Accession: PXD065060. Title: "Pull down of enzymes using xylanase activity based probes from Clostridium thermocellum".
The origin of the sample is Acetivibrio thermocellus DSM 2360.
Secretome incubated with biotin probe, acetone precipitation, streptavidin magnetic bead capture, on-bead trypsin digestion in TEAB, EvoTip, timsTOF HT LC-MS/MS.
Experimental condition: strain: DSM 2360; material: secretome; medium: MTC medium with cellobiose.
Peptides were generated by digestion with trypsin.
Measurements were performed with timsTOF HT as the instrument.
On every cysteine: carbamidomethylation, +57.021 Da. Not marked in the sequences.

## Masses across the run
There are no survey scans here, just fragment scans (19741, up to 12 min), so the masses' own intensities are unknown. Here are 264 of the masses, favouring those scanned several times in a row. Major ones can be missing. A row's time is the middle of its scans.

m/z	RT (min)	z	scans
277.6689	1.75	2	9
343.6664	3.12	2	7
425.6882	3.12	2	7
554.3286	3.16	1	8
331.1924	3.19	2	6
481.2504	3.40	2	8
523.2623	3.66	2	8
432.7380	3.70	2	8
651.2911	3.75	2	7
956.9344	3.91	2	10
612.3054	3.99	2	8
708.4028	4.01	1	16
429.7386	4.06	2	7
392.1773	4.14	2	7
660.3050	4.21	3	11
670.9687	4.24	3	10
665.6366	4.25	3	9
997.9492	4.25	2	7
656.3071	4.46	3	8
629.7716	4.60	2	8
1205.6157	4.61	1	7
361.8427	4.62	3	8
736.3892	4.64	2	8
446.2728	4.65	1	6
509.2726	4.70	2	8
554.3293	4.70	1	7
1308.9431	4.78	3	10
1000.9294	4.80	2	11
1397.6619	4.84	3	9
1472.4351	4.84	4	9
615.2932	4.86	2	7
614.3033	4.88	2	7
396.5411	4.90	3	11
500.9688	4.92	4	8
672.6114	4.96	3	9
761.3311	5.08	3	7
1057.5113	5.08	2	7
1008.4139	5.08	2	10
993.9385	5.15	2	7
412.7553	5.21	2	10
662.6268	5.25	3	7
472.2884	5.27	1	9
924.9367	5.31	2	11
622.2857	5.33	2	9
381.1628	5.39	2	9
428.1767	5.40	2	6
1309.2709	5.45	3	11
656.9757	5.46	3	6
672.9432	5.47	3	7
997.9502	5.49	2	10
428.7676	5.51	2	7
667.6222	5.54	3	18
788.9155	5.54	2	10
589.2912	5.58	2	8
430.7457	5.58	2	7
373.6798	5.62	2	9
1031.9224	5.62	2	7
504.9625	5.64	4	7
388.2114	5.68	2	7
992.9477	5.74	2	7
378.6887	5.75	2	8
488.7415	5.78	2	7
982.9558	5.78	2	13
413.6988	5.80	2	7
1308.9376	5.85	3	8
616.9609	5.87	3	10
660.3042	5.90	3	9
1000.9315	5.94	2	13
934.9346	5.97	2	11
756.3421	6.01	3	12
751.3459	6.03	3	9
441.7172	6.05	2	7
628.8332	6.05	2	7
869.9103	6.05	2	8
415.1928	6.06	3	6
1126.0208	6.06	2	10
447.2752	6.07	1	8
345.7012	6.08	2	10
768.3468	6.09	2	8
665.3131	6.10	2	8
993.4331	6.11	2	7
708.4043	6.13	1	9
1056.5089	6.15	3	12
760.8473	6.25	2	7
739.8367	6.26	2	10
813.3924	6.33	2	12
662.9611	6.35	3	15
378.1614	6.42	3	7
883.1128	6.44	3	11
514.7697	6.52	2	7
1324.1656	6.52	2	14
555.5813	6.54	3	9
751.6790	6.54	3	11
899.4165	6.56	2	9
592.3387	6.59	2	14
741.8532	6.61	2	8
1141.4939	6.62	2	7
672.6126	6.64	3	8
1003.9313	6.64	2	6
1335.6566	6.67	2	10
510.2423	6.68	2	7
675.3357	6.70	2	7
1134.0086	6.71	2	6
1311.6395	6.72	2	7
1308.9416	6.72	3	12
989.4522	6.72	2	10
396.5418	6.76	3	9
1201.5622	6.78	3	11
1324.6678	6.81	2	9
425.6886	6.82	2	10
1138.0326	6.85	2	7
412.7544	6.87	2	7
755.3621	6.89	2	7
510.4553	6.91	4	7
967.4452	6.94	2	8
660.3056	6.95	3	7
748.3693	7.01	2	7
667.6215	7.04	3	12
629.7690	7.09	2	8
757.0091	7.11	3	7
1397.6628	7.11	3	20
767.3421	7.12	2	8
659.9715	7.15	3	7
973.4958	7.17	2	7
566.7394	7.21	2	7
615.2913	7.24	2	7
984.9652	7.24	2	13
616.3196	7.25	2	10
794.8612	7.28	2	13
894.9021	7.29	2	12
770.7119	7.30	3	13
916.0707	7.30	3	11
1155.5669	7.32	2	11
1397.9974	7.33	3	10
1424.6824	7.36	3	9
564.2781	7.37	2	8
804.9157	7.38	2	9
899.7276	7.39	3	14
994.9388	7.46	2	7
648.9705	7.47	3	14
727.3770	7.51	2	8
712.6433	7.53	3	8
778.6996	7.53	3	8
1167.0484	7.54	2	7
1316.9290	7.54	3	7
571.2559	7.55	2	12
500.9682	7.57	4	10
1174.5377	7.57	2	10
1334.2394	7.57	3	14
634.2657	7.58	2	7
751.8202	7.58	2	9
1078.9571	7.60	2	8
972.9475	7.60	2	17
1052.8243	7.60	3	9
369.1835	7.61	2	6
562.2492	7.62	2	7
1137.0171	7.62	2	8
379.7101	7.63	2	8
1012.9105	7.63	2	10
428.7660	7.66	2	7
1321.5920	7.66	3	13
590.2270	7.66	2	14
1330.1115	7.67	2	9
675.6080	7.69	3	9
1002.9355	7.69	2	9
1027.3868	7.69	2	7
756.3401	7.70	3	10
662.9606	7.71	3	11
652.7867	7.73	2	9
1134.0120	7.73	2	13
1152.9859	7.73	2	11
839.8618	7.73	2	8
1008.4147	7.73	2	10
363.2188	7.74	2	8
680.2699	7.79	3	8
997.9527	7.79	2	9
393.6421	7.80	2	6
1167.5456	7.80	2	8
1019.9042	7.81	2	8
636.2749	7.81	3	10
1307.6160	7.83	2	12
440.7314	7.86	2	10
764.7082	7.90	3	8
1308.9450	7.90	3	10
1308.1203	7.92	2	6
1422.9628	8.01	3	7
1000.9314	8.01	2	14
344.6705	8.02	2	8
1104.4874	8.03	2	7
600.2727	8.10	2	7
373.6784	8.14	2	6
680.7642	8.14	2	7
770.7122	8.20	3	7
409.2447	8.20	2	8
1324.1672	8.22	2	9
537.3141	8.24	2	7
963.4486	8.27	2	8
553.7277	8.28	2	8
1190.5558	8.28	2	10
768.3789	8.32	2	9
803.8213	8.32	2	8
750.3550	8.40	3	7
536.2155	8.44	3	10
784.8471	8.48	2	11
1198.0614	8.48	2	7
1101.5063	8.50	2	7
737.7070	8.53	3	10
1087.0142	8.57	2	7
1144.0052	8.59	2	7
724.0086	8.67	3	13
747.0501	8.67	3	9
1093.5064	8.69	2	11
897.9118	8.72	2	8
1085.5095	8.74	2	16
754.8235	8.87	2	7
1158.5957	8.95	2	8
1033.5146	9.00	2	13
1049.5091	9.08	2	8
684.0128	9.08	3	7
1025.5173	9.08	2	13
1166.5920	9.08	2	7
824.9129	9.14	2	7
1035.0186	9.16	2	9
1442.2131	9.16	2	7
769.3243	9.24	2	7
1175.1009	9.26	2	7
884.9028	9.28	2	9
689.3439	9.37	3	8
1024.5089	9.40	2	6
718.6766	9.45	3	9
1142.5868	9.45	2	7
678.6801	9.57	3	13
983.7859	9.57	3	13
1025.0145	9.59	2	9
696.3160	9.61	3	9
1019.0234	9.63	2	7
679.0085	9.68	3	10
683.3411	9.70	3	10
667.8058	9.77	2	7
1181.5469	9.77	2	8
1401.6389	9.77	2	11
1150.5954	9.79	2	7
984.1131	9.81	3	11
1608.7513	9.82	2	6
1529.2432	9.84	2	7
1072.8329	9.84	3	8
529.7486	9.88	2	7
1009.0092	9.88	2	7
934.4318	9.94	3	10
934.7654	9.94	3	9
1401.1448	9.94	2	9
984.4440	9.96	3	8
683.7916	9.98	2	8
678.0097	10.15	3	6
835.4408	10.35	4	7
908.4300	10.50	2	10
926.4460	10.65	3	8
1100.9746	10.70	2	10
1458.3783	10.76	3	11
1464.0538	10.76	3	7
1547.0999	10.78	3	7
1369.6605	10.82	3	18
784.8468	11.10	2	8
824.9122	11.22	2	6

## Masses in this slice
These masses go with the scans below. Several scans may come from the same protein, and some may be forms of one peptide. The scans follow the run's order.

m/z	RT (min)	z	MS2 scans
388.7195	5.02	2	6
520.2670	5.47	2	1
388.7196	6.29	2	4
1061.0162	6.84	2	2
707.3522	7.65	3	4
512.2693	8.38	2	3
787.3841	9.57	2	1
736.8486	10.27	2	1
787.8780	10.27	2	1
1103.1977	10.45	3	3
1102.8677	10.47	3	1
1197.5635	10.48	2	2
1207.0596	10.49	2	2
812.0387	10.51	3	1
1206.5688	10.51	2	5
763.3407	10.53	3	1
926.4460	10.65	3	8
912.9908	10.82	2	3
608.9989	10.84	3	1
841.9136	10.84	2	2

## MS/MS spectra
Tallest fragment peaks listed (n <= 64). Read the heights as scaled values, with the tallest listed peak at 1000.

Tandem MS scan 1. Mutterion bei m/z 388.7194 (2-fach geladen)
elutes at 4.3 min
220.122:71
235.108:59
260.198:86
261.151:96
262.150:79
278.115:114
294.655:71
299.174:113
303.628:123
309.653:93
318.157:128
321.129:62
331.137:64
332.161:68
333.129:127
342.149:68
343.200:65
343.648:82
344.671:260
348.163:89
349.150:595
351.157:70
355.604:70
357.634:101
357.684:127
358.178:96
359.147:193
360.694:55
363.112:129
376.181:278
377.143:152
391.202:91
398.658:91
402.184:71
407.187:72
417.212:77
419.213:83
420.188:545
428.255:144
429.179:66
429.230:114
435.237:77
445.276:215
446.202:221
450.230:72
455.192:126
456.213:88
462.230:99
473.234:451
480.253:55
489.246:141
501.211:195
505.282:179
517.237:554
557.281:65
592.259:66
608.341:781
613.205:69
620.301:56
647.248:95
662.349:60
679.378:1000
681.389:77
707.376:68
Interpreted peaks:
mz,ion
260.198,y2 +IK
445.276,y4 +NA
608.341,y5 +Y
679.378,y6 +A
332.161,b3 +PAY
446.202,b4 +N
517.237,b5 +A
428.255,y4-NH3
662.349,y6-NH3
429.179,b4-NH3
489.246,a5
349.150,AYN internal
420.188,AYNA internal
Match: PAYNAIK (prob. 0.95)
From: Endo-1,4-beta-xylanase Z (xynZ, P10478)

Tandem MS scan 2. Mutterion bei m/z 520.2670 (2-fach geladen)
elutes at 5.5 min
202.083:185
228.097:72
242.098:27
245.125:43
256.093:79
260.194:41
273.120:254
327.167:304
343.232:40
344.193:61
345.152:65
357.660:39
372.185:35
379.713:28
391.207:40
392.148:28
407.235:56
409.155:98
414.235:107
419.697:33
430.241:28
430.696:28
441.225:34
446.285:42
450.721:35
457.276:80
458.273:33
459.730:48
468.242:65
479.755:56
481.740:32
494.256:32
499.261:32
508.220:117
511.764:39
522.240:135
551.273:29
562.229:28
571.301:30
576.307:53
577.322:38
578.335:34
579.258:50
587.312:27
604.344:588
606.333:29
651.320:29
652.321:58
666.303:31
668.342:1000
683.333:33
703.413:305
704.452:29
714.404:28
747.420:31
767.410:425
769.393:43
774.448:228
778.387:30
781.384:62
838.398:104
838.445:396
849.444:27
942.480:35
Interpreted peaks:
mz,ion
260.194,y2 +IK
407.235,y3 +M[+15.9949]
668.342,y5 +FN
767.410,y6 +V
838.445,y7 +A
202.083,b2 +SN
273.120,b3 +A
372.185,b4 +V
343.232,y3-CH4SO
457.276,y4-CH4SO
604.344,y5-CH4SO
651.320,y5-NH3
703.413,y6-CH4SO
774.448,y7-CH4SO
468.242,y8-NH3(2+)
256.093,b3-NH3
245.125,a3
344.193,a4
409.155,FNM[+15.9949] internal
508.220,VFNM[+15.9949] internal
522.240,FNM[+15.9949]I internal
Match: SNAVFNM[+15.9949]IK (prob. 0.99)
From: Endo-1,4-beta-xylanase Z (xynZ, P10478)

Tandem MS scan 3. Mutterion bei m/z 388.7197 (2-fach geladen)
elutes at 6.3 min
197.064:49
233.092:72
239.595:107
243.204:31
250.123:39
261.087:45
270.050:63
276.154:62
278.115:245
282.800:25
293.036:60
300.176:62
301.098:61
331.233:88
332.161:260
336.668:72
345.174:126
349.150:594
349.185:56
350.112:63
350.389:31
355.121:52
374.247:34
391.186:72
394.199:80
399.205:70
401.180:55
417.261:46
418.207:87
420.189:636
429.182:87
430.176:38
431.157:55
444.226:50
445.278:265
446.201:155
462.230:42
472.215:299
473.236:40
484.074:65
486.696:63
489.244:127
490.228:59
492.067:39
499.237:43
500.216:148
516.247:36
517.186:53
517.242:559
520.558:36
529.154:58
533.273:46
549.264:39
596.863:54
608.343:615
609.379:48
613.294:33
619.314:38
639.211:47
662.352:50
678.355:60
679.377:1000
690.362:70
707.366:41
Same precursor as scan 1, but 2 min later. Shared peaks include that scan's b3, b4, b5, y4, y5 and y6.
Interpreted peaks:
mz,ion
331.233,y3 +AIK
445.278,y4 +N
608.343,y5 +Y
679.377,y6 +A
332.161,b3 +PAY
446.201,b4 +N
517.242,b5 +A
662.352,y6-NH3
429.182,b4-NH3
500.216,b5-NH3
613.294,b6-NH3
418.207,a4
489.244,a5
278.115,YN internal
349.150,AYN internal
420.189,AYNA internal
Match: PAYNAIK (prob. 0.98)
From: Endo-1,4-beta-xylanase Z (xynZ, P10478)

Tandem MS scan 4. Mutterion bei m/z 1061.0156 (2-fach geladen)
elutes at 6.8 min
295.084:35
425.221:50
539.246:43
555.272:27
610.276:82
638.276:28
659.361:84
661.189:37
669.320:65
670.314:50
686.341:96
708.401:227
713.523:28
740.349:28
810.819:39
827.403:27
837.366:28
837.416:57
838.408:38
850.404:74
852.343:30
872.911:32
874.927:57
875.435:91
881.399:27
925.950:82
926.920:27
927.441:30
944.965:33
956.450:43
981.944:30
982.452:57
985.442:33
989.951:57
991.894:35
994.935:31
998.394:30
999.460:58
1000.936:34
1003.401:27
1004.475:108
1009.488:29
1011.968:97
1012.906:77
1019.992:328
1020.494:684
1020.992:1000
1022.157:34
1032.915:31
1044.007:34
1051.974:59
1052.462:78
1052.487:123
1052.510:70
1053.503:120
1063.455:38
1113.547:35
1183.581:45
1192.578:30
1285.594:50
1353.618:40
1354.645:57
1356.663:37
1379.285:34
Interpreted peaks: no ion series assigned
Match: none found

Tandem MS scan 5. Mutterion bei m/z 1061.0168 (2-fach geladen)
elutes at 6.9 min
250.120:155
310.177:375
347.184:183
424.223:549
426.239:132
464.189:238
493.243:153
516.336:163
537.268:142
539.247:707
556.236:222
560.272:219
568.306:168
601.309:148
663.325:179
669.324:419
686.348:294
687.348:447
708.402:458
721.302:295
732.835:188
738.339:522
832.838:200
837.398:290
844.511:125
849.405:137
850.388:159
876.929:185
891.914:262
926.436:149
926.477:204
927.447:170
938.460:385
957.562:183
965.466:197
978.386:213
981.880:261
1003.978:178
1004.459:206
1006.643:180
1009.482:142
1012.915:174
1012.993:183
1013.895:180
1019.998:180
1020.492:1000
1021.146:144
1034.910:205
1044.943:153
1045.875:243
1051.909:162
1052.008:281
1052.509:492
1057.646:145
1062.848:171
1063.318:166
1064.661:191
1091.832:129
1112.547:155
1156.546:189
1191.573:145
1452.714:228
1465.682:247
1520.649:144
Interpreted peaks:
mz,ion
310.177,y2 +YK
424.223,y3 +N
539.247,y4 +N[+0.9840]
738.339,y6 +QA
965.466,y8 +QV
1112.547,y9 +F
1452.714,y13
891.914,y16(2+) +SEN
1004.459,y18(2+) +PQ
426.239,b4
669.324,b6 +EN
837.398,b8 +PA
938.460,b9 +T
1009.482,b10 +A
1156.546,b11 +F
721.302,y6-NH3
537.268,b5-H2O
1052.008,parent-H2O(2+)
1052.509,parent-NH3(2+)
556.236,PQSEN internal
Match: IPQSENPATAFQVQAN[+0.9840]NYK (prob. 0.80) / IPQSENPATAFQVQANN[+0.9840]YK (prob. 0.15)
From: Endo-1,4-beta-xylanase Z (xynZ, P10478)

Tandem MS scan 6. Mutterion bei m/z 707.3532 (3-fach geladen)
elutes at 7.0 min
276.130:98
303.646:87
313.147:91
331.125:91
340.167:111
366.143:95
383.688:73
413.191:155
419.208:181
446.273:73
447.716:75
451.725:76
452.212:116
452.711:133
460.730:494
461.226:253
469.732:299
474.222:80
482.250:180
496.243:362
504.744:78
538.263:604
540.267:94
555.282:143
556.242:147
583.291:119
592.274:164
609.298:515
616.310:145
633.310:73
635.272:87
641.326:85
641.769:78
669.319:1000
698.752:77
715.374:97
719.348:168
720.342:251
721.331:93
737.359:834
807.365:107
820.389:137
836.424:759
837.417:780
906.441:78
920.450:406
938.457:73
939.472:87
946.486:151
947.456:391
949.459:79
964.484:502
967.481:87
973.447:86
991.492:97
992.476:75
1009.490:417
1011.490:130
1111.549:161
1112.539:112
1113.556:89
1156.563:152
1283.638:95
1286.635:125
Interpreted peaks:
mz,ion
538.263,y4
609.298,y5 +A
737.359,y6 +Q
836.424,y7 +V
964.484,y8 +Q
1111.549,y9 +F
1283.638,y11 +TA
555.282,b5
669.319,b6 +N
837.417,b8 +PA
938.457,b9 +T
1009.490,b10 +A
1156.563,b11 +F
592.274,y5-NH3
947.456,y8-NH3
583.291,y10-NH3(2+)
633.310,y11-H2O(2+)
820.389,b8-NH3
920.450,b9-H2O
991.492,b10-H2O
992.476,b10-NH3
641.326,a6
331.125,SEN internal
616.310,PATAFQ internal
Match: IPQSENPATAFQVQANNYK (prob. 0.98)
From: Endo-1,4-beta-xylanase Z (xynZ, P10478)

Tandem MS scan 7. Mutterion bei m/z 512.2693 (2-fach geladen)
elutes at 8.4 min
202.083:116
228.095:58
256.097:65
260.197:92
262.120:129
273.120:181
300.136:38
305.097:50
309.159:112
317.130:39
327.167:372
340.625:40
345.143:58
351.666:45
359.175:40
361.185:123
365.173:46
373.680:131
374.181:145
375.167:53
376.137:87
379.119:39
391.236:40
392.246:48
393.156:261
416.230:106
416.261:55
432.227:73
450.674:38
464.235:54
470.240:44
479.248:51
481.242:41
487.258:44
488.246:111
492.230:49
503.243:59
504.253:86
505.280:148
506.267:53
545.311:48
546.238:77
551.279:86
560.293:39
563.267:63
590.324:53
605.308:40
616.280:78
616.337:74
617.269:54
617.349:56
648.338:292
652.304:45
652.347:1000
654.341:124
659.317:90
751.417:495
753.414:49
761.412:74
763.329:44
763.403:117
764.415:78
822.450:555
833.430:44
Compared with scan 2, this peptide measures about 16.00 Da lighter. Recurring here: that scan's b2, b3 and y2. Shifted by that mass: scan 2's y3 to 391.236, y5 to 652.347, y6 to 751.417, y7 to 822.450.
Interpreted peaks:
mz,ion
260.197,y2 +IK
391.236,y3 +M
505.280,y4 +N
652.347,y5 +F
751.417,y6 +V
822.450,y7 +A
202.083,b2 +SN
273.120,b3 +A
488.246,y4-NH3
256.097,b3-NH3
616.280,b6-NH3
262.120,FN internal
359.175,NMI internal
361.185,VFN internal
393.156,FNM internal
432.227,NAVF internal
492.230,VFNM internal
Match: SNAVFNMIK (prob. 0.99)
From: Endo-1,4-beta-xylanase Z (xynZ, P10478)

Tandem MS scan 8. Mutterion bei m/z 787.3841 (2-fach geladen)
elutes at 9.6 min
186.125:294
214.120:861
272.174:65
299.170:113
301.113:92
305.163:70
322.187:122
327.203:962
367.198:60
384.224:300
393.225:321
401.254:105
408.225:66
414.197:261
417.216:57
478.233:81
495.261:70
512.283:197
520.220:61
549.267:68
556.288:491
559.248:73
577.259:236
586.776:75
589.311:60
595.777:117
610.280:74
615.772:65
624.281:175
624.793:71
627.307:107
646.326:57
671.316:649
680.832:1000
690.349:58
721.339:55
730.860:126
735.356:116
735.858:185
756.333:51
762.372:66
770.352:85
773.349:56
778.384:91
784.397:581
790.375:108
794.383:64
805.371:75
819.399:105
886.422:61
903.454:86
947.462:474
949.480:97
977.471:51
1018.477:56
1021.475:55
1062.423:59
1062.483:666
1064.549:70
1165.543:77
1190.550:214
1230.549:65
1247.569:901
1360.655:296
Interpreted peaks:
mz,ion
322.187,y2 +FR
393.225,y3 +A
556.288,y4 +Y
671.316,y5 +D
784.397,y6 +L
947.462,y7 +Y
1062.483,y8 +D
1190.550,y9 +Q
595.777,y9(2+)
1247.569,y10 +G
624.281,y10(2+)
1360.655,y11 +I
680.832,y11(2+)
214.120,b2 +NV
327.203,b3 +I
384.224,b4 +G
512.283,b5 +Q
627.307,b6 +D
790.375,b7 +Y
903.454,b8 +L
1018.477,b9 +D
305.163,y2-NH3
586.776,y9-H2O(2+)
1230.549,y10-NH3
615.772,y10-NH3(2+)
367.198,b4-NH3
495.261,b5-NH3
610.280,b6-NH3
773.349,b7-NH3
886.422,b8-NH3
186.125,a2
762.372,a7
778.384,parent-H2O(2+)
299.170,IGQ internal
301.113,GQD internal
414.197,IGQD internal
Match: NVIGQDYLDYAFR (prob. 0.99)
From: Endo-1,4-beta-xylanase Z (xynZ, P10478)

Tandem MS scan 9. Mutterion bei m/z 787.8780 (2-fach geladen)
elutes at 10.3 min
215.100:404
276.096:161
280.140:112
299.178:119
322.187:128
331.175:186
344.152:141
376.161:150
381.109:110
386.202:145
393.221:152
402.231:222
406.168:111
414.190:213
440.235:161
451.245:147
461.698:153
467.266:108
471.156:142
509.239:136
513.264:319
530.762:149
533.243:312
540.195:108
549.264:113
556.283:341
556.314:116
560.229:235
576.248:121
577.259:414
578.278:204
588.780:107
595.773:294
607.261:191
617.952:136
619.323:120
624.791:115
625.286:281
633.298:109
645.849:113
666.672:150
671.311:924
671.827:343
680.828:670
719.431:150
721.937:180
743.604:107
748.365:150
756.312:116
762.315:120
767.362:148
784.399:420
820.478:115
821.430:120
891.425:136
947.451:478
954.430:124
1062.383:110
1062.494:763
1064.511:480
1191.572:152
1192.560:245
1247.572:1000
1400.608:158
Against scan 8, the neutral mass is about 0.99 Da heavier. Recurring here: scan 8's y4, y5, y6, y7, y8, y9(2+), y10 and y11(2+). Shifted by that mass: scan 8's b5 to 513.264.
Interpreted peaks:
mz,ion
322.187,y2 +FR
393.221,y3 +A
556.283,y4 +Y
671.311,y5 +D
784.399,y6 +L
947.451,y7 +Y
1062.494,y8 +D
595.773,y9(2+) +Q
1247.572,y10 +G
680.828,y11(2+) +I
215.100,b2 +N[+0.9840]V
513.264,b5 +IGQ
1400.608,b12
767.362,y6-NH3
671.827,y11-H2O(2+)
Match: N[+0.9840]VIGQDYLDYAFR (prob. 0.98)
From: Endo-1,4-beta-xylanase Z (xynZ, P10478)

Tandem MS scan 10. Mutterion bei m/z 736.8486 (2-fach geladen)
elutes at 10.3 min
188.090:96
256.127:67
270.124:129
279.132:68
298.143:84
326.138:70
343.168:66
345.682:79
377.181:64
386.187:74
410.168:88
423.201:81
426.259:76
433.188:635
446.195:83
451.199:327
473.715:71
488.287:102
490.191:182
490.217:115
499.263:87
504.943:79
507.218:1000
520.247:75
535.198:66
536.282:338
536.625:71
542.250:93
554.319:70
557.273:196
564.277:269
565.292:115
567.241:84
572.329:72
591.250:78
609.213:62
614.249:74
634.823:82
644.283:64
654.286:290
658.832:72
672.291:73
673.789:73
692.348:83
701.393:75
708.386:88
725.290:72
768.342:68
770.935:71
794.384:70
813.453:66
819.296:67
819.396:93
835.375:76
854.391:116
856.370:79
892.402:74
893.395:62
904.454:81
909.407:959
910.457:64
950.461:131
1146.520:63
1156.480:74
Interpreted peaks:
mz,ion
410.168,y4
507.218,y5 +P
654.286,y6 +F
909.407,y9 +PGT
451.199,b3 +YTW
564.277,b4 +I
819.396,b7 +PGT
490.191,y5-NH3
433.188,b3-H2O
423.201,a3
536.282,a4
256.127,PGT internal
557.273,PGTFPG internal
Match: YTWIPGTFPGYGN (prob. 0.85) / none of these (prob. 0.15)
From: Endo-1,4-beta-xylanase Z (xynZ, P10478)

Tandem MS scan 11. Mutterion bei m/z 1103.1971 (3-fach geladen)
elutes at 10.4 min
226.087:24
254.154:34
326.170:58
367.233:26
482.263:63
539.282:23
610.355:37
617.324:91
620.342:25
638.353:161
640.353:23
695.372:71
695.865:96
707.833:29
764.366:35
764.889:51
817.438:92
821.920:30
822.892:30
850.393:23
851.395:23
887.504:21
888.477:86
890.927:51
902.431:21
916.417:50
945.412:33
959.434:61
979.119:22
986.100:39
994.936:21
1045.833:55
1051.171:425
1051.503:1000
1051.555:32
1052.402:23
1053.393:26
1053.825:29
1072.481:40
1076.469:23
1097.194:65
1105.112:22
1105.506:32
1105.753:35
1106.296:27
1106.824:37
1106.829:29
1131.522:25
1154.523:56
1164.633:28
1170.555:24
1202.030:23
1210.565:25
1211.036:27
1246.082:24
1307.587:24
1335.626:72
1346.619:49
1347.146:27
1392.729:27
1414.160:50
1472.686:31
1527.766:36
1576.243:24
Interpreted peaks:
mz,ion
617.324,y5
817.438,y7 +SI
888.477,y8 +A
1164.633,y10 +YL
695.865,y12(2+) +PE
890.927,y16(2+)
1335.626,y23(2+)
1576.243,y28(2+)
1051.171,y28(3+)
254.154,b3 +GVP
367.233,b4 +I
482.263,b5 +D
539.282,b6 +G
638.353,b7 +V
695.372,b8 +G
707.833,b13(2+)
1527.766,b14 +I
764.366,b14(2+)
850.393,b16(2+) +N[+0.9840]G
959.434,b18(2+) +MS
1072.481,b20(2+) +PE
1210.565,b22(2+) +YL
1246.082,b23(2+) +A
620.342,b7-H2O
1202.030,b22-NH3(2+)
610.355,a7
1097.194,parent-H2O(3+)
326.170,PID internal
1051.503,y28(3+) M+1
Match: GVPIDGVGFQCHFIN[+0.9840]GMSPEYLASIDQNIK (prob. 0.90)
From: Endo-1,4-beta-xylanase Z (xynZ, P10478)

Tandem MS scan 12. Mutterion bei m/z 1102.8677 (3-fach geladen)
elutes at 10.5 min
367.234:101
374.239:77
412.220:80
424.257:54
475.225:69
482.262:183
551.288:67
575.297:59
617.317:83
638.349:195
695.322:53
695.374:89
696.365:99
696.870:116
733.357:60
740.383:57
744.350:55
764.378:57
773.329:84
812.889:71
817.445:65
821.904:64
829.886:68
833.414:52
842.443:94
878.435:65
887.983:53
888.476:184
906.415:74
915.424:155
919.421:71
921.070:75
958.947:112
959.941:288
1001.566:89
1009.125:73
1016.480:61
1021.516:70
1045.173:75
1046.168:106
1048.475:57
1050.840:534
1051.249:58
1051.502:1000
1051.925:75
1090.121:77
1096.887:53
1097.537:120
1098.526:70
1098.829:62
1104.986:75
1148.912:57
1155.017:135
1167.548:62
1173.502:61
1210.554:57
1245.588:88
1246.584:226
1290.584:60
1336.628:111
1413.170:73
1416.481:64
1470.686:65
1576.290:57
Relative to scan 11, this peptide measures about 0.99 Da lighter. The peaks in common include that scan's b4, b5, b7, b8, b14(2+), y5, y7 and y8. Shifted by that mass, divided by the ion's charge: that scan's b18(2+) to 958.947, b23(2+) to 1245.588, y28(3+) to 1050.840.
Interpreted peaks:
mz,ion
374.239,y3 +NIK
617.317,y5 +DQ
817.445,y7 +SI
888.476,y8 +A
1001.566,y9 +L
833.414,y15(2+)
1413.170,y25(2+)
1470.686,y26(2+) +D
1050.840,y28(3+) +PI
367.234,b4
482.262,b5 +D
638.349,b7 +GV
695.374,b8 +G
842.443,b9 +F
764.378,b14(2+)
915.424,b17(2+) +NGM
958.947,b18(2+) +S
1245.588,b23(2+)
812.889,b15-NH3(2+)
906.415,b17-H2O(2+)
1336.628,b25-H2O(2+)
1096.887,parent-H2O(3+)
Match: GVPIDGVGFQCHFINGMSPEYLASIDQNIK (prob. 0.90)
From: Endo-1,4-beta-xylanase Z (xynZ, P10478)

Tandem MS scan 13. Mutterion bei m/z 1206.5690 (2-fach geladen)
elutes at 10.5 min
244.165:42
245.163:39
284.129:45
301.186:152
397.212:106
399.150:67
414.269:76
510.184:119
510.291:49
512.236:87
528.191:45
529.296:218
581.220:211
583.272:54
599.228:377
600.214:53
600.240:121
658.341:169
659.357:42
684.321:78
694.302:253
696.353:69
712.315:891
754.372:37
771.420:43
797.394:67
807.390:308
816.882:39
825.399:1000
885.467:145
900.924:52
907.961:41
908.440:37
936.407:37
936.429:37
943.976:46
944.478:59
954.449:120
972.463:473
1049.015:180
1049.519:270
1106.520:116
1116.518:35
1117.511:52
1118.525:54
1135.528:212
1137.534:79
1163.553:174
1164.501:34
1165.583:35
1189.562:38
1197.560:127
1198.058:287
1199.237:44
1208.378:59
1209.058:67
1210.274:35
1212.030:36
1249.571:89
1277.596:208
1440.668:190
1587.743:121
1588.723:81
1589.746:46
Interpreted peaks:
mz,ion
244.165,y2 +PK
301.186,y3 +G
414.269,y4 +L
529.296,y5 +D
658.341,y6 +E
771.420,y7 +I
885.467,y8 +N
1163.553,y10 +DY
1277.596,y11 +N
1440.668,y12 +Y
1587.743,y13 +F
1049.015,y18(2+)
1106.520,y19(2+) +D
528.191,b5
599.228,b6 +A
712.315,b7 +L
825.399,b8 +L
972.463,b9 +F
1135.528,b10 +Y
1249.571,b11 +N
510.184,b5-H2O
581.220,b6-H2O
694.302,b7-H2O
807.390,b8-H2O
954.449,b9-H2O
1117.511,b10-H2O
684.321,a7
1197.560,parent-H2O(2+)
1198.058,parent-NH3(2+)
399.150,ADPD internal
510.291,PDALL internal
1049.519,y18(2+) M+1
Match: EADPDALLFYNDYNIEDLGPK (prob. 0.99)
From: Endo-1,4-beta-xylanase Z (xynZ, P10478)

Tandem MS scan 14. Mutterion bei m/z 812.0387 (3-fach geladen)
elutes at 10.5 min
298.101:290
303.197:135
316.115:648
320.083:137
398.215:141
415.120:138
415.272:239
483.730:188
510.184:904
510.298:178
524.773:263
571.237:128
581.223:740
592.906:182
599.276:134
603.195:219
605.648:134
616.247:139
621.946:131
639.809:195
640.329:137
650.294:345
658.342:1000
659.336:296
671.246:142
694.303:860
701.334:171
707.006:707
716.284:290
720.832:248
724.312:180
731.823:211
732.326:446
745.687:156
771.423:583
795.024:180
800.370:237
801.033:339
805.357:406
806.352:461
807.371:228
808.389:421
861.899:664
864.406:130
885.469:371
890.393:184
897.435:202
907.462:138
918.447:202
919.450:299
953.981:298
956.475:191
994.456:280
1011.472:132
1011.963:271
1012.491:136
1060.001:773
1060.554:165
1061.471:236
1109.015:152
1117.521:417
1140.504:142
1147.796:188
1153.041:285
Relative to scan 13, the neutral mass is about 21.97 Da heavier. Shared peaks include scan 13's y6, y7 and y8. Moved by the same mass, divided by the ion's charge: scan 13's y18(2+) to 1060.001, y19(2+) to 1117.521.
Interpreted peaks:
mz,ion
658.342,y6
771.423,y7 +I
885.469,y8 +N
524.773,y9(2+) +Y
650.294,y11(2+) +ND[+21.9819]
731.823,y12(2+) +Y
805.357,y13(2+) +F
861.899,y14(2+) +L
918.447,y15(2+) +L
953.981,y16(2+) +A
1011.472,y17(2+) +D
1060.001,y18(2+) +P
707.006,y18(3+)
1117.521,y19(2+) +D
1153.041,y20(2+) +A
316.115,b3 +EAD
640.329,y6-H2O
1109.015,y19-NH3(2+)
298.101,b3-H2O
510.184,b5-H2O
581.223,b6-H2O
694.303,b7-H2O
806.352,parent-NH3(3+)
415.120,YND[+21.9819] internal
Match: EADPDALLFYNDYNIEDLGPK + a sodium ion in place of a proton (+21.982 Da) (site open) (prob. 0.90)
From: Endo-1,4-beta-xylanase Z (xynZ, P10478)

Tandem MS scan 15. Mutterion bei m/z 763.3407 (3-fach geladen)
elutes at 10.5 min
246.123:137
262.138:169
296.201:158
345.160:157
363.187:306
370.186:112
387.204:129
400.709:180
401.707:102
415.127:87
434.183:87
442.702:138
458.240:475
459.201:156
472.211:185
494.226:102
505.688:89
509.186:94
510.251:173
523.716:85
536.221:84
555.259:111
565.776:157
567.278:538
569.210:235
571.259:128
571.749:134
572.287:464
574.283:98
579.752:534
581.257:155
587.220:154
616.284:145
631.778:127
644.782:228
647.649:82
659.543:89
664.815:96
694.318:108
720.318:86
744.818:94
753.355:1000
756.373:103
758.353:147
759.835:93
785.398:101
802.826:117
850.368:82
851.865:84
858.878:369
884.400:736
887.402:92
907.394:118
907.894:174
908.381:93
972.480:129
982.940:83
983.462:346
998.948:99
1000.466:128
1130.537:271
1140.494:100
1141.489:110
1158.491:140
Interpreted peaks:
mz,ion
262.138,y2 +DK
363.187,y3 +T
510.251,y4 +F
567.278,y5 +G
753.355,y6 +W
884.400,y7 +M
442.702,y7(2+)
983.462,y8 +V
1130.537,y9 +F
565.776,y9(2+)
616.284,y10(2+) +T
858.878,y14(2+)
387.204,b3 +ICL
458.240,b4 +A
572.287,b5 +N
1158.491,b10
434.183,y7-NH3(2+)
664.815,y11-NH3(2+)
744.818,y12-NH3(2+)
850.368,y14-NH3(2+)
907.394,y15-NH3(2+)
998.948,y17-H2O(2+)
555.259,b5-NH3
1140.494,b10-H2O
1141.489,b10-NH3
246.123,a2
345.160,CLA internal
459.201,CLAN internal
587.220,PNCNT internal
907.894,y15-NH3(2+) M+1
Match: ICLANPNCNTFVMWGFTDK (prob. 0.90)
From: Endo-1,4-beta-xylanase Z (xynZ, P10478)

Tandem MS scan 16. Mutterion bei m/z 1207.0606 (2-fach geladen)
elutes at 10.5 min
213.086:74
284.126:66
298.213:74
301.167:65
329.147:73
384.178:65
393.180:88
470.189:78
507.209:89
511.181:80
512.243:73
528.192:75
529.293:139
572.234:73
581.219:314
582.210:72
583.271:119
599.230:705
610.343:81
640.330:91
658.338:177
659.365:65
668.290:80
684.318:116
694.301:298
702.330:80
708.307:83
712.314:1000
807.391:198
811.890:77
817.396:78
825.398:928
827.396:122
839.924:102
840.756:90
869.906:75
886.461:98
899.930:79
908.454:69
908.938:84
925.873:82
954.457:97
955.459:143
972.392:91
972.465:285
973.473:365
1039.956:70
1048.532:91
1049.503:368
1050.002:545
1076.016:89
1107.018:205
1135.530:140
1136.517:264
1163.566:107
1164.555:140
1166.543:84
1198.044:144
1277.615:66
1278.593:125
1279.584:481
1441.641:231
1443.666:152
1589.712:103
Compared with scan 13, the neutral mass is about 0.98 Da heavier. Recurring here: that scan's b6, b7, b8, b9, b10, y5, y6 and y10. Shifted by that mass, divided by the ion's charge: scan 13's y11 to 1278.593, y12 to 1441.641, y18(2+) to 1049.503, y19(2+) to 1107.018.
Interpreted peaks:
mz,ion
529.293,y5
658.338,y6 +E
1048.532,y9 +YNI
1163.566,y10 +D
1278.593,y11 +N[+0.9840]
1441.641,y12 +Y
1049.503,y18(2+)
1107.018,y19(2+) +D
528.192,b5
599.230,b6 +A
712.314,b7 +L
825.398,b8 +L
972.465,b9 +F
1135.530,b10 +Y
640.330,y6-H2O
581.219,b6-H2O
694.301,b7-H2O
807.391,b8-H2O
954.457,b9-H2O
684.318,a7
1198.044,parent-H2O(2+)
213.086,DP internal
284.126,ADP internal
298.213,ALL internal
1050.002,y18(2+) M+1
Match: EADPDALLFYN[+0.9840]DYNIEDLGPK (prob. 0.65) / EADPDALLFYNDYN[+0.9840]IEDLGPK (prob. 0.30)
From: Endo-1,4-beta-xylanase Z (xynZ, P10478)

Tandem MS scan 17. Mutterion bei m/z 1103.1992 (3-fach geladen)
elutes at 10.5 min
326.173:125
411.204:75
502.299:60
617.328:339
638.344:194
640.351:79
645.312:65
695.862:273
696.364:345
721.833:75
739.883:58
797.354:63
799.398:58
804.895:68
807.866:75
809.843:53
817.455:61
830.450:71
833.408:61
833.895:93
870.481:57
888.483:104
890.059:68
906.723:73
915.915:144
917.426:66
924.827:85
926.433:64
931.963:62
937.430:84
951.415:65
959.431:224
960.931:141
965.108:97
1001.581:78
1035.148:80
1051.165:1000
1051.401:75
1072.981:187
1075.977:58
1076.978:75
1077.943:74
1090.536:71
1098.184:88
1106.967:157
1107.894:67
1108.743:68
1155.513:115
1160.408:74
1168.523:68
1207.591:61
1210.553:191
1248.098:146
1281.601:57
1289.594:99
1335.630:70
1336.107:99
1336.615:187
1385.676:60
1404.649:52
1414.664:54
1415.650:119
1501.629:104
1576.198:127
Same precursor as scan 11 and at about the same time. The peaks in common include that scan's b18(2+), b22(2+), y5, y7, y8, y12(2+), y23(2+) and y28(3+).
Interpreted peaks:
mz,ion
502.299,y4
617.328,y5 +D
817.455,y7 +SI
888.483,y8 +A
1001.581,y9 +L
695.862,y12(2+) +PEY
804.895,y14(2+) +MS
833.408,y15(2+) +G
1335.630,y23(2+)
1051.165,y28(3+)
638.344,b7
1414.664,b13
915.915,b17(2+)
959.431,b18(2+) +S
1210.553,b22(2+)
1289.594,b24(2+) +AS
870.481,y8-H2O
1404.649,y25-H2O(2+)
326.173,PID internal
696.364,y12(2+) M+1
Match: GVPIDGVGFQCHFIN[+0.9840]GMSPEYLASIDQNIK (prob. 0.85) / none of these (prob. 0.15)
From: Endo-1,4-beta-xylanase Z (xynZ, P10478)

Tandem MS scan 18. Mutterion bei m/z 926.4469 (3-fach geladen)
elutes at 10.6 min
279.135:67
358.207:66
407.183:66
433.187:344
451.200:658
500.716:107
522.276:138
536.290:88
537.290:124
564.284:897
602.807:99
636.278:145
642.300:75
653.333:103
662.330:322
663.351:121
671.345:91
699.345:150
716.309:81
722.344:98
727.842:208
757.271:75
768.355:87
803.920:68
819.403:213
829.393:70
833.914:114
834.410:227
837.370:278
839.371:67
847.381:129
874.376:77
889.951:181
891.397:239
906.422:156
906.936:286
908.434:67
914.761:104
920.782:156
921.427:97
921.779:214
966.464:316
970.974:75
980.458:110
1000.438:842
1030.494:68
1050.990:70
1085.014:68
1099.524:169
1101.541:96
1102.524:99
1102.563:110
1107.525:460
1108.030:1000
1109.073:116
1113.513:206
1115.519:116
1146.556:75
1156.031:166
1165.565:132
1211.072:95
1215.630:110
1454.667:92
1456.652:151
Relative to scan 10, the neutral mass is about 1304.64 Da heavier. Shared peaks include scan 10's b3, b4 and b7.
Interpreted peaks:
mz,ion
358.207,y3 +NPK
722.344,y6 +SNY
837.370,y7 +D
1000.438,y8 +Y
500.716,y8(2+)
1113.513,y9 +I
662.330,y11(2+) +PL
829.393,y14(2+) +YGN
906.422,y16(2+) +PG
1030.494,y18(2+) +TF
1107.525,y20(2+) +PG
451.200,b3 +YTW
564.284,b4 +I
819.403,b7 +PGT
966.464,b8 +F
1454.667,b13
653.333,y11-H2O(2+)
970.974,y17-H2O(2+)
433.187,b3-H2O
1102.524,b10-H2O
920.782,parent-NH3(3+)
1108.030,y20(2+) M+1
Match: YTWIPGTFPGYGNPLIYDSNYNPK (prob. 0.99)
From: Endo-1,4-beta-xylanase Z (xynZ, P10478)

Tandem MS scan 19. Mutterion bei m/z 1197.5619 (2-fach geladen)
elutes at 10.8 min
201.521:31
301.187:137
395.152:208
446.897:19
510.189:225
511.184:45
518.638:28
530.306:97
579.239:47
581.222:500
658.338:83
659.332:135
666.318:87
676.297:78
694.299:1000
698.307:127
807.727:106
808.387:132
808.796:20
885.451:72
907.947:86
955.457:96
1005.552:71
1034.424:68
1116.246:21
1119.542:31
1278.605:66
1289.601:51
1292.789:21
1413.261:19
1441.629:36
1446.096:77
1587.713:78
Interpreted peaks:
mz,ion
301.187,y3 +GPK
658.338,y6 +EDL
885.451,y8 +NI
1587.713,y13
395.152,b4
510.189,b5 +D
581.222,b6 +A
694.299,b7 +L
676.297,b7-H2O
Match: [-18.0106]-EADPDALLFYNDYNIEDLGPK (prob. 0.40) / none of these (prob. 0.60)
From: Endo-1,4-beta-xylanase Z (xynZ, P10478), if the peptide is right

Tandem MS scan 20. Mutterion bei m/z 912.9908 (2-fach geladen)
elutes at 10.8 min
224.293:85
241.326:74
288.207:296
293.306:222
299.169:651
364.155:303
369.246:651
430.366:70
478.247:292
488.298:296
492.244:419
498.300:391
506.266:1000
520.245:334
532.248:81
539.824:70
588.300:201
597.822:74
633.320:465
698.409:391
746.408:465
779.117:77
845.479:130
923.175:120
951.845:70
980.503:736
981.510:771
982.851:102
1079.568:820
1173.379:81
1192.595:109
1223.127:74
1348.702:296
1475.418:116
Interpreted peaks:
mz,ion
288.207,y2 +IR
980.503,y8
364.155,b3 +YAE
633.320,b6 +IGV
746.408,b7 +I
845.479,b8 +V
1079.568,b10 +SF
498.300,y4-H2O
369.246,GVIV internal
981.510,y8 M+1
Match: YAEIGVIVSFTEIDIR (prob. 0.90)
From: Endo-1,4-beta-xylanase Z (xynZ, P10478)

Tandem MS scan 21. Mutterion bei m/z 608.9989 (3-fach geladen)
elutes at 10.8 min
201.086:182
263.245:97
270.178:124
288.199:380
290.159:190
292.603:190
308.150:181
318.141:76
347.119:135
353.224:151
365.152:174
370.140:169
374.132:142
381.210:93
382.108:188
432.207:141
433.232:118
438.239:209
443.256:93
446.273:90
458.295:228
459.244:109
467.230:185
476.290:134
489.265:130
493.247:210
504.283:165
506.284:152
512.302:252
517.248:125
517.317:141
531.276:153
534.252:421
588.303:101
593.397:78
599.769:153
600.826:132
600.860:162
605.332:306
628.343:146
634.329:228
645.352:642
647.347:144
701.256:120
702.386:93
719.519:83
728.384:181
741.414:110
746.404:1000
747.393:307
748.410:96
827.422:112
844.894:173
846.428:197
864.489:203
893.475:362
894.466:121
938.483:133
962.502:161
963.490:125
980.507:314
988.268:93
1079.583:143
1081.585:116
Same neutral mass as scan 20, in a different charge state and at about the same time. Shared peaks include that scan's b7, b10, y2 and y8.
Interpreted peaks:
mz,ion
288.199,y2 +IR
645.352,y5 +EID
893.475,y7 +FT
980.507,y8 +S
534.252,b5
746.404,b7 +VI
1079.583,b10 +VSF
628.343,y5-NH3
438.239,y7-H2O(2+)
962.502,y8-H2O
963.490,y8-NH3
531.276,y9-H2O(2+)
728.384,b7-H2O
270.178,IGV internal
Match: YAEIGVIVSFTEIDIR (prob. 0.90)
From: Endo-1,4-beta-xylanase Z (xynZ, P10478)

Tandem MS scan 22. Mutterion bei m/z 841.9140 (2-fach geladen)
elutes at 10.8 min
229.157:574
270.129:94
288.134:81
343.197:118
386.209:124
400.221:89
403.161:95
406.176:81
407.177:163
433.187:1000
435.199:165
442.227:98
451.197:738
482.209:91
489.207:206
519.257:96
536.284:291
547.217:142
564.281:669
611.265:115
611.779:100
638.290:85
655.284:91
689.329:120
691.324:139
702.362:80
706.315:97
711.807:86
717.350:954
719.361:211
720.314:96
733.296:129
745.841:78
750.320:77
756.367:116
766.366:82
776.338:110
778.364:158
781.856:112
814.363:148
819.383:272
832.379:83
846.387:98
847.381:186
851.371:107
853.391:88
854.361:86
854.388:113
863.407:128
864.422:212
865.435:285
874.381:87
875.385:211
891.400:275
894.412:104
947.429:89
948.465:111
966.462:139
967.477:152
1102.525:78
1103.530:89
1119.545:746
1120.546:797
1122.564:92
Relative to scan 10, the neutral mass is about 210.13 Da heavier. The peaks in common include scan 10's b3 and b4. Shifted by that mass: scan 10's y5 to 717.350 (y7 here), y6 to 864.422 (y8 here), y9 to 1119.545 (y11 here).
Interpreted peaks:
mz,ion
229.157,y2 +PL
343.197,y3 +N
400.221,y4 +G
717.350,y7 +PGY
864.422,y8 +F
1119.545,y11 +PGT
451.197,b3 +YTW
564.281,b4 +I
966.462,b8
1120.546,b10 +PG
433.187,b3-H2O
948.465,b8-H2O
1102.525,b10-H2O
536.284,a4
288.134,TW internal
489.207,PGYGN internal
1103.530,b10-H2O M+1
Match: YTWIPGTFPGYGNPL (prob. 0.99)
From: Endo-1,4-beta-xylanase Z (xynZ, P10478)

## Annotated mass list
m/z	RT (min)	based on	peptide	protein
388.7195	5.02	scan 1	PAYNAIK	xynZ
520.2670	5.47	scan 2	SNAVFNM[+15.9949]IK	xynZ
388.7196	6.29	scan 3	PAYNAIK	xynZ
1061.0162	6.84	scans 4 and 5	IPQSENPATAFQVQAN[+0.9840]NYK (site uncertain)	xynZ
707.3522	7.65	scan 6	IPQSENPATAFQVQANNYK	xynZ
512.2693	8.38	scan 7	SNAVFNMIK	xynZ
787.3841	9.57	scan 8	NVIGQDYLDYAFR	xynZ
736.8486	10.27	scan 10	YTWIPGTFPGYGN	xynZ
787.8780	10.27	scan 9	N[+0.9840]VIGQDYLDYAFR	xynZ
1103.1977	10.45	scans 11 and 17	GVPIDGVGFQCHFIN[+0.9840]GMSPEYLASIDQNIK	xynZ
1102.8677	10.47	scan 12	GVPIDGVGFQCHFINGMSPEYLASIDQNIK	xynZ
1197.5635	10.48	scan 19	[-18.0106]-EADPDALLFYNDYNIEDLGPK (only a guess)	xynZ, if the peptide is right
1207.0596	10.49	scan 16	EADPDALLFYN[+0.9840]DYNIEDLGPK (site uncertain)	xynZ
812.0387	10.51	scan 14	EADPDALLFYNDYNIEDLGPK + a sodium ion in place of a proton (+21.982 Da) (site open)	xynZ
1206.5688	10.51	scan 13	EADPDALLFYNDYNIEDLGPK	xynZ
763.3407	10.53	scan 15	ICLANPNCNTFVMWGFTDK	xynZ
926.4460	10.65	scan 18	YTWIPGTFPGYGNPLIYDSNYNPK	xynZ
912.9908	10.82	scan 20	YAEIGVIVSFTEIDIR	xynZ
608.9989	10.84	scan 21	YAEIGVIVSFTEIDIR	xynZ
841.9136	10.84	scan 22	YTWIPGTFPGYGNPL	xynZ

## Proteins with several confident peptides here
- Scans 1, 2, 3, 5, 6, 7, 8, 9, 10, 11, 12, 13, 14, 15, 16, 17, 18, 20, 21 and 22: 11 peptides of Endo-1,4-beta-xylanase Z (xynZ, P10478). These scans cover residues 661-673, 677-706, 712-741, 743-777 and 782-831 of its 837 residues. Scan 19 may belong here too.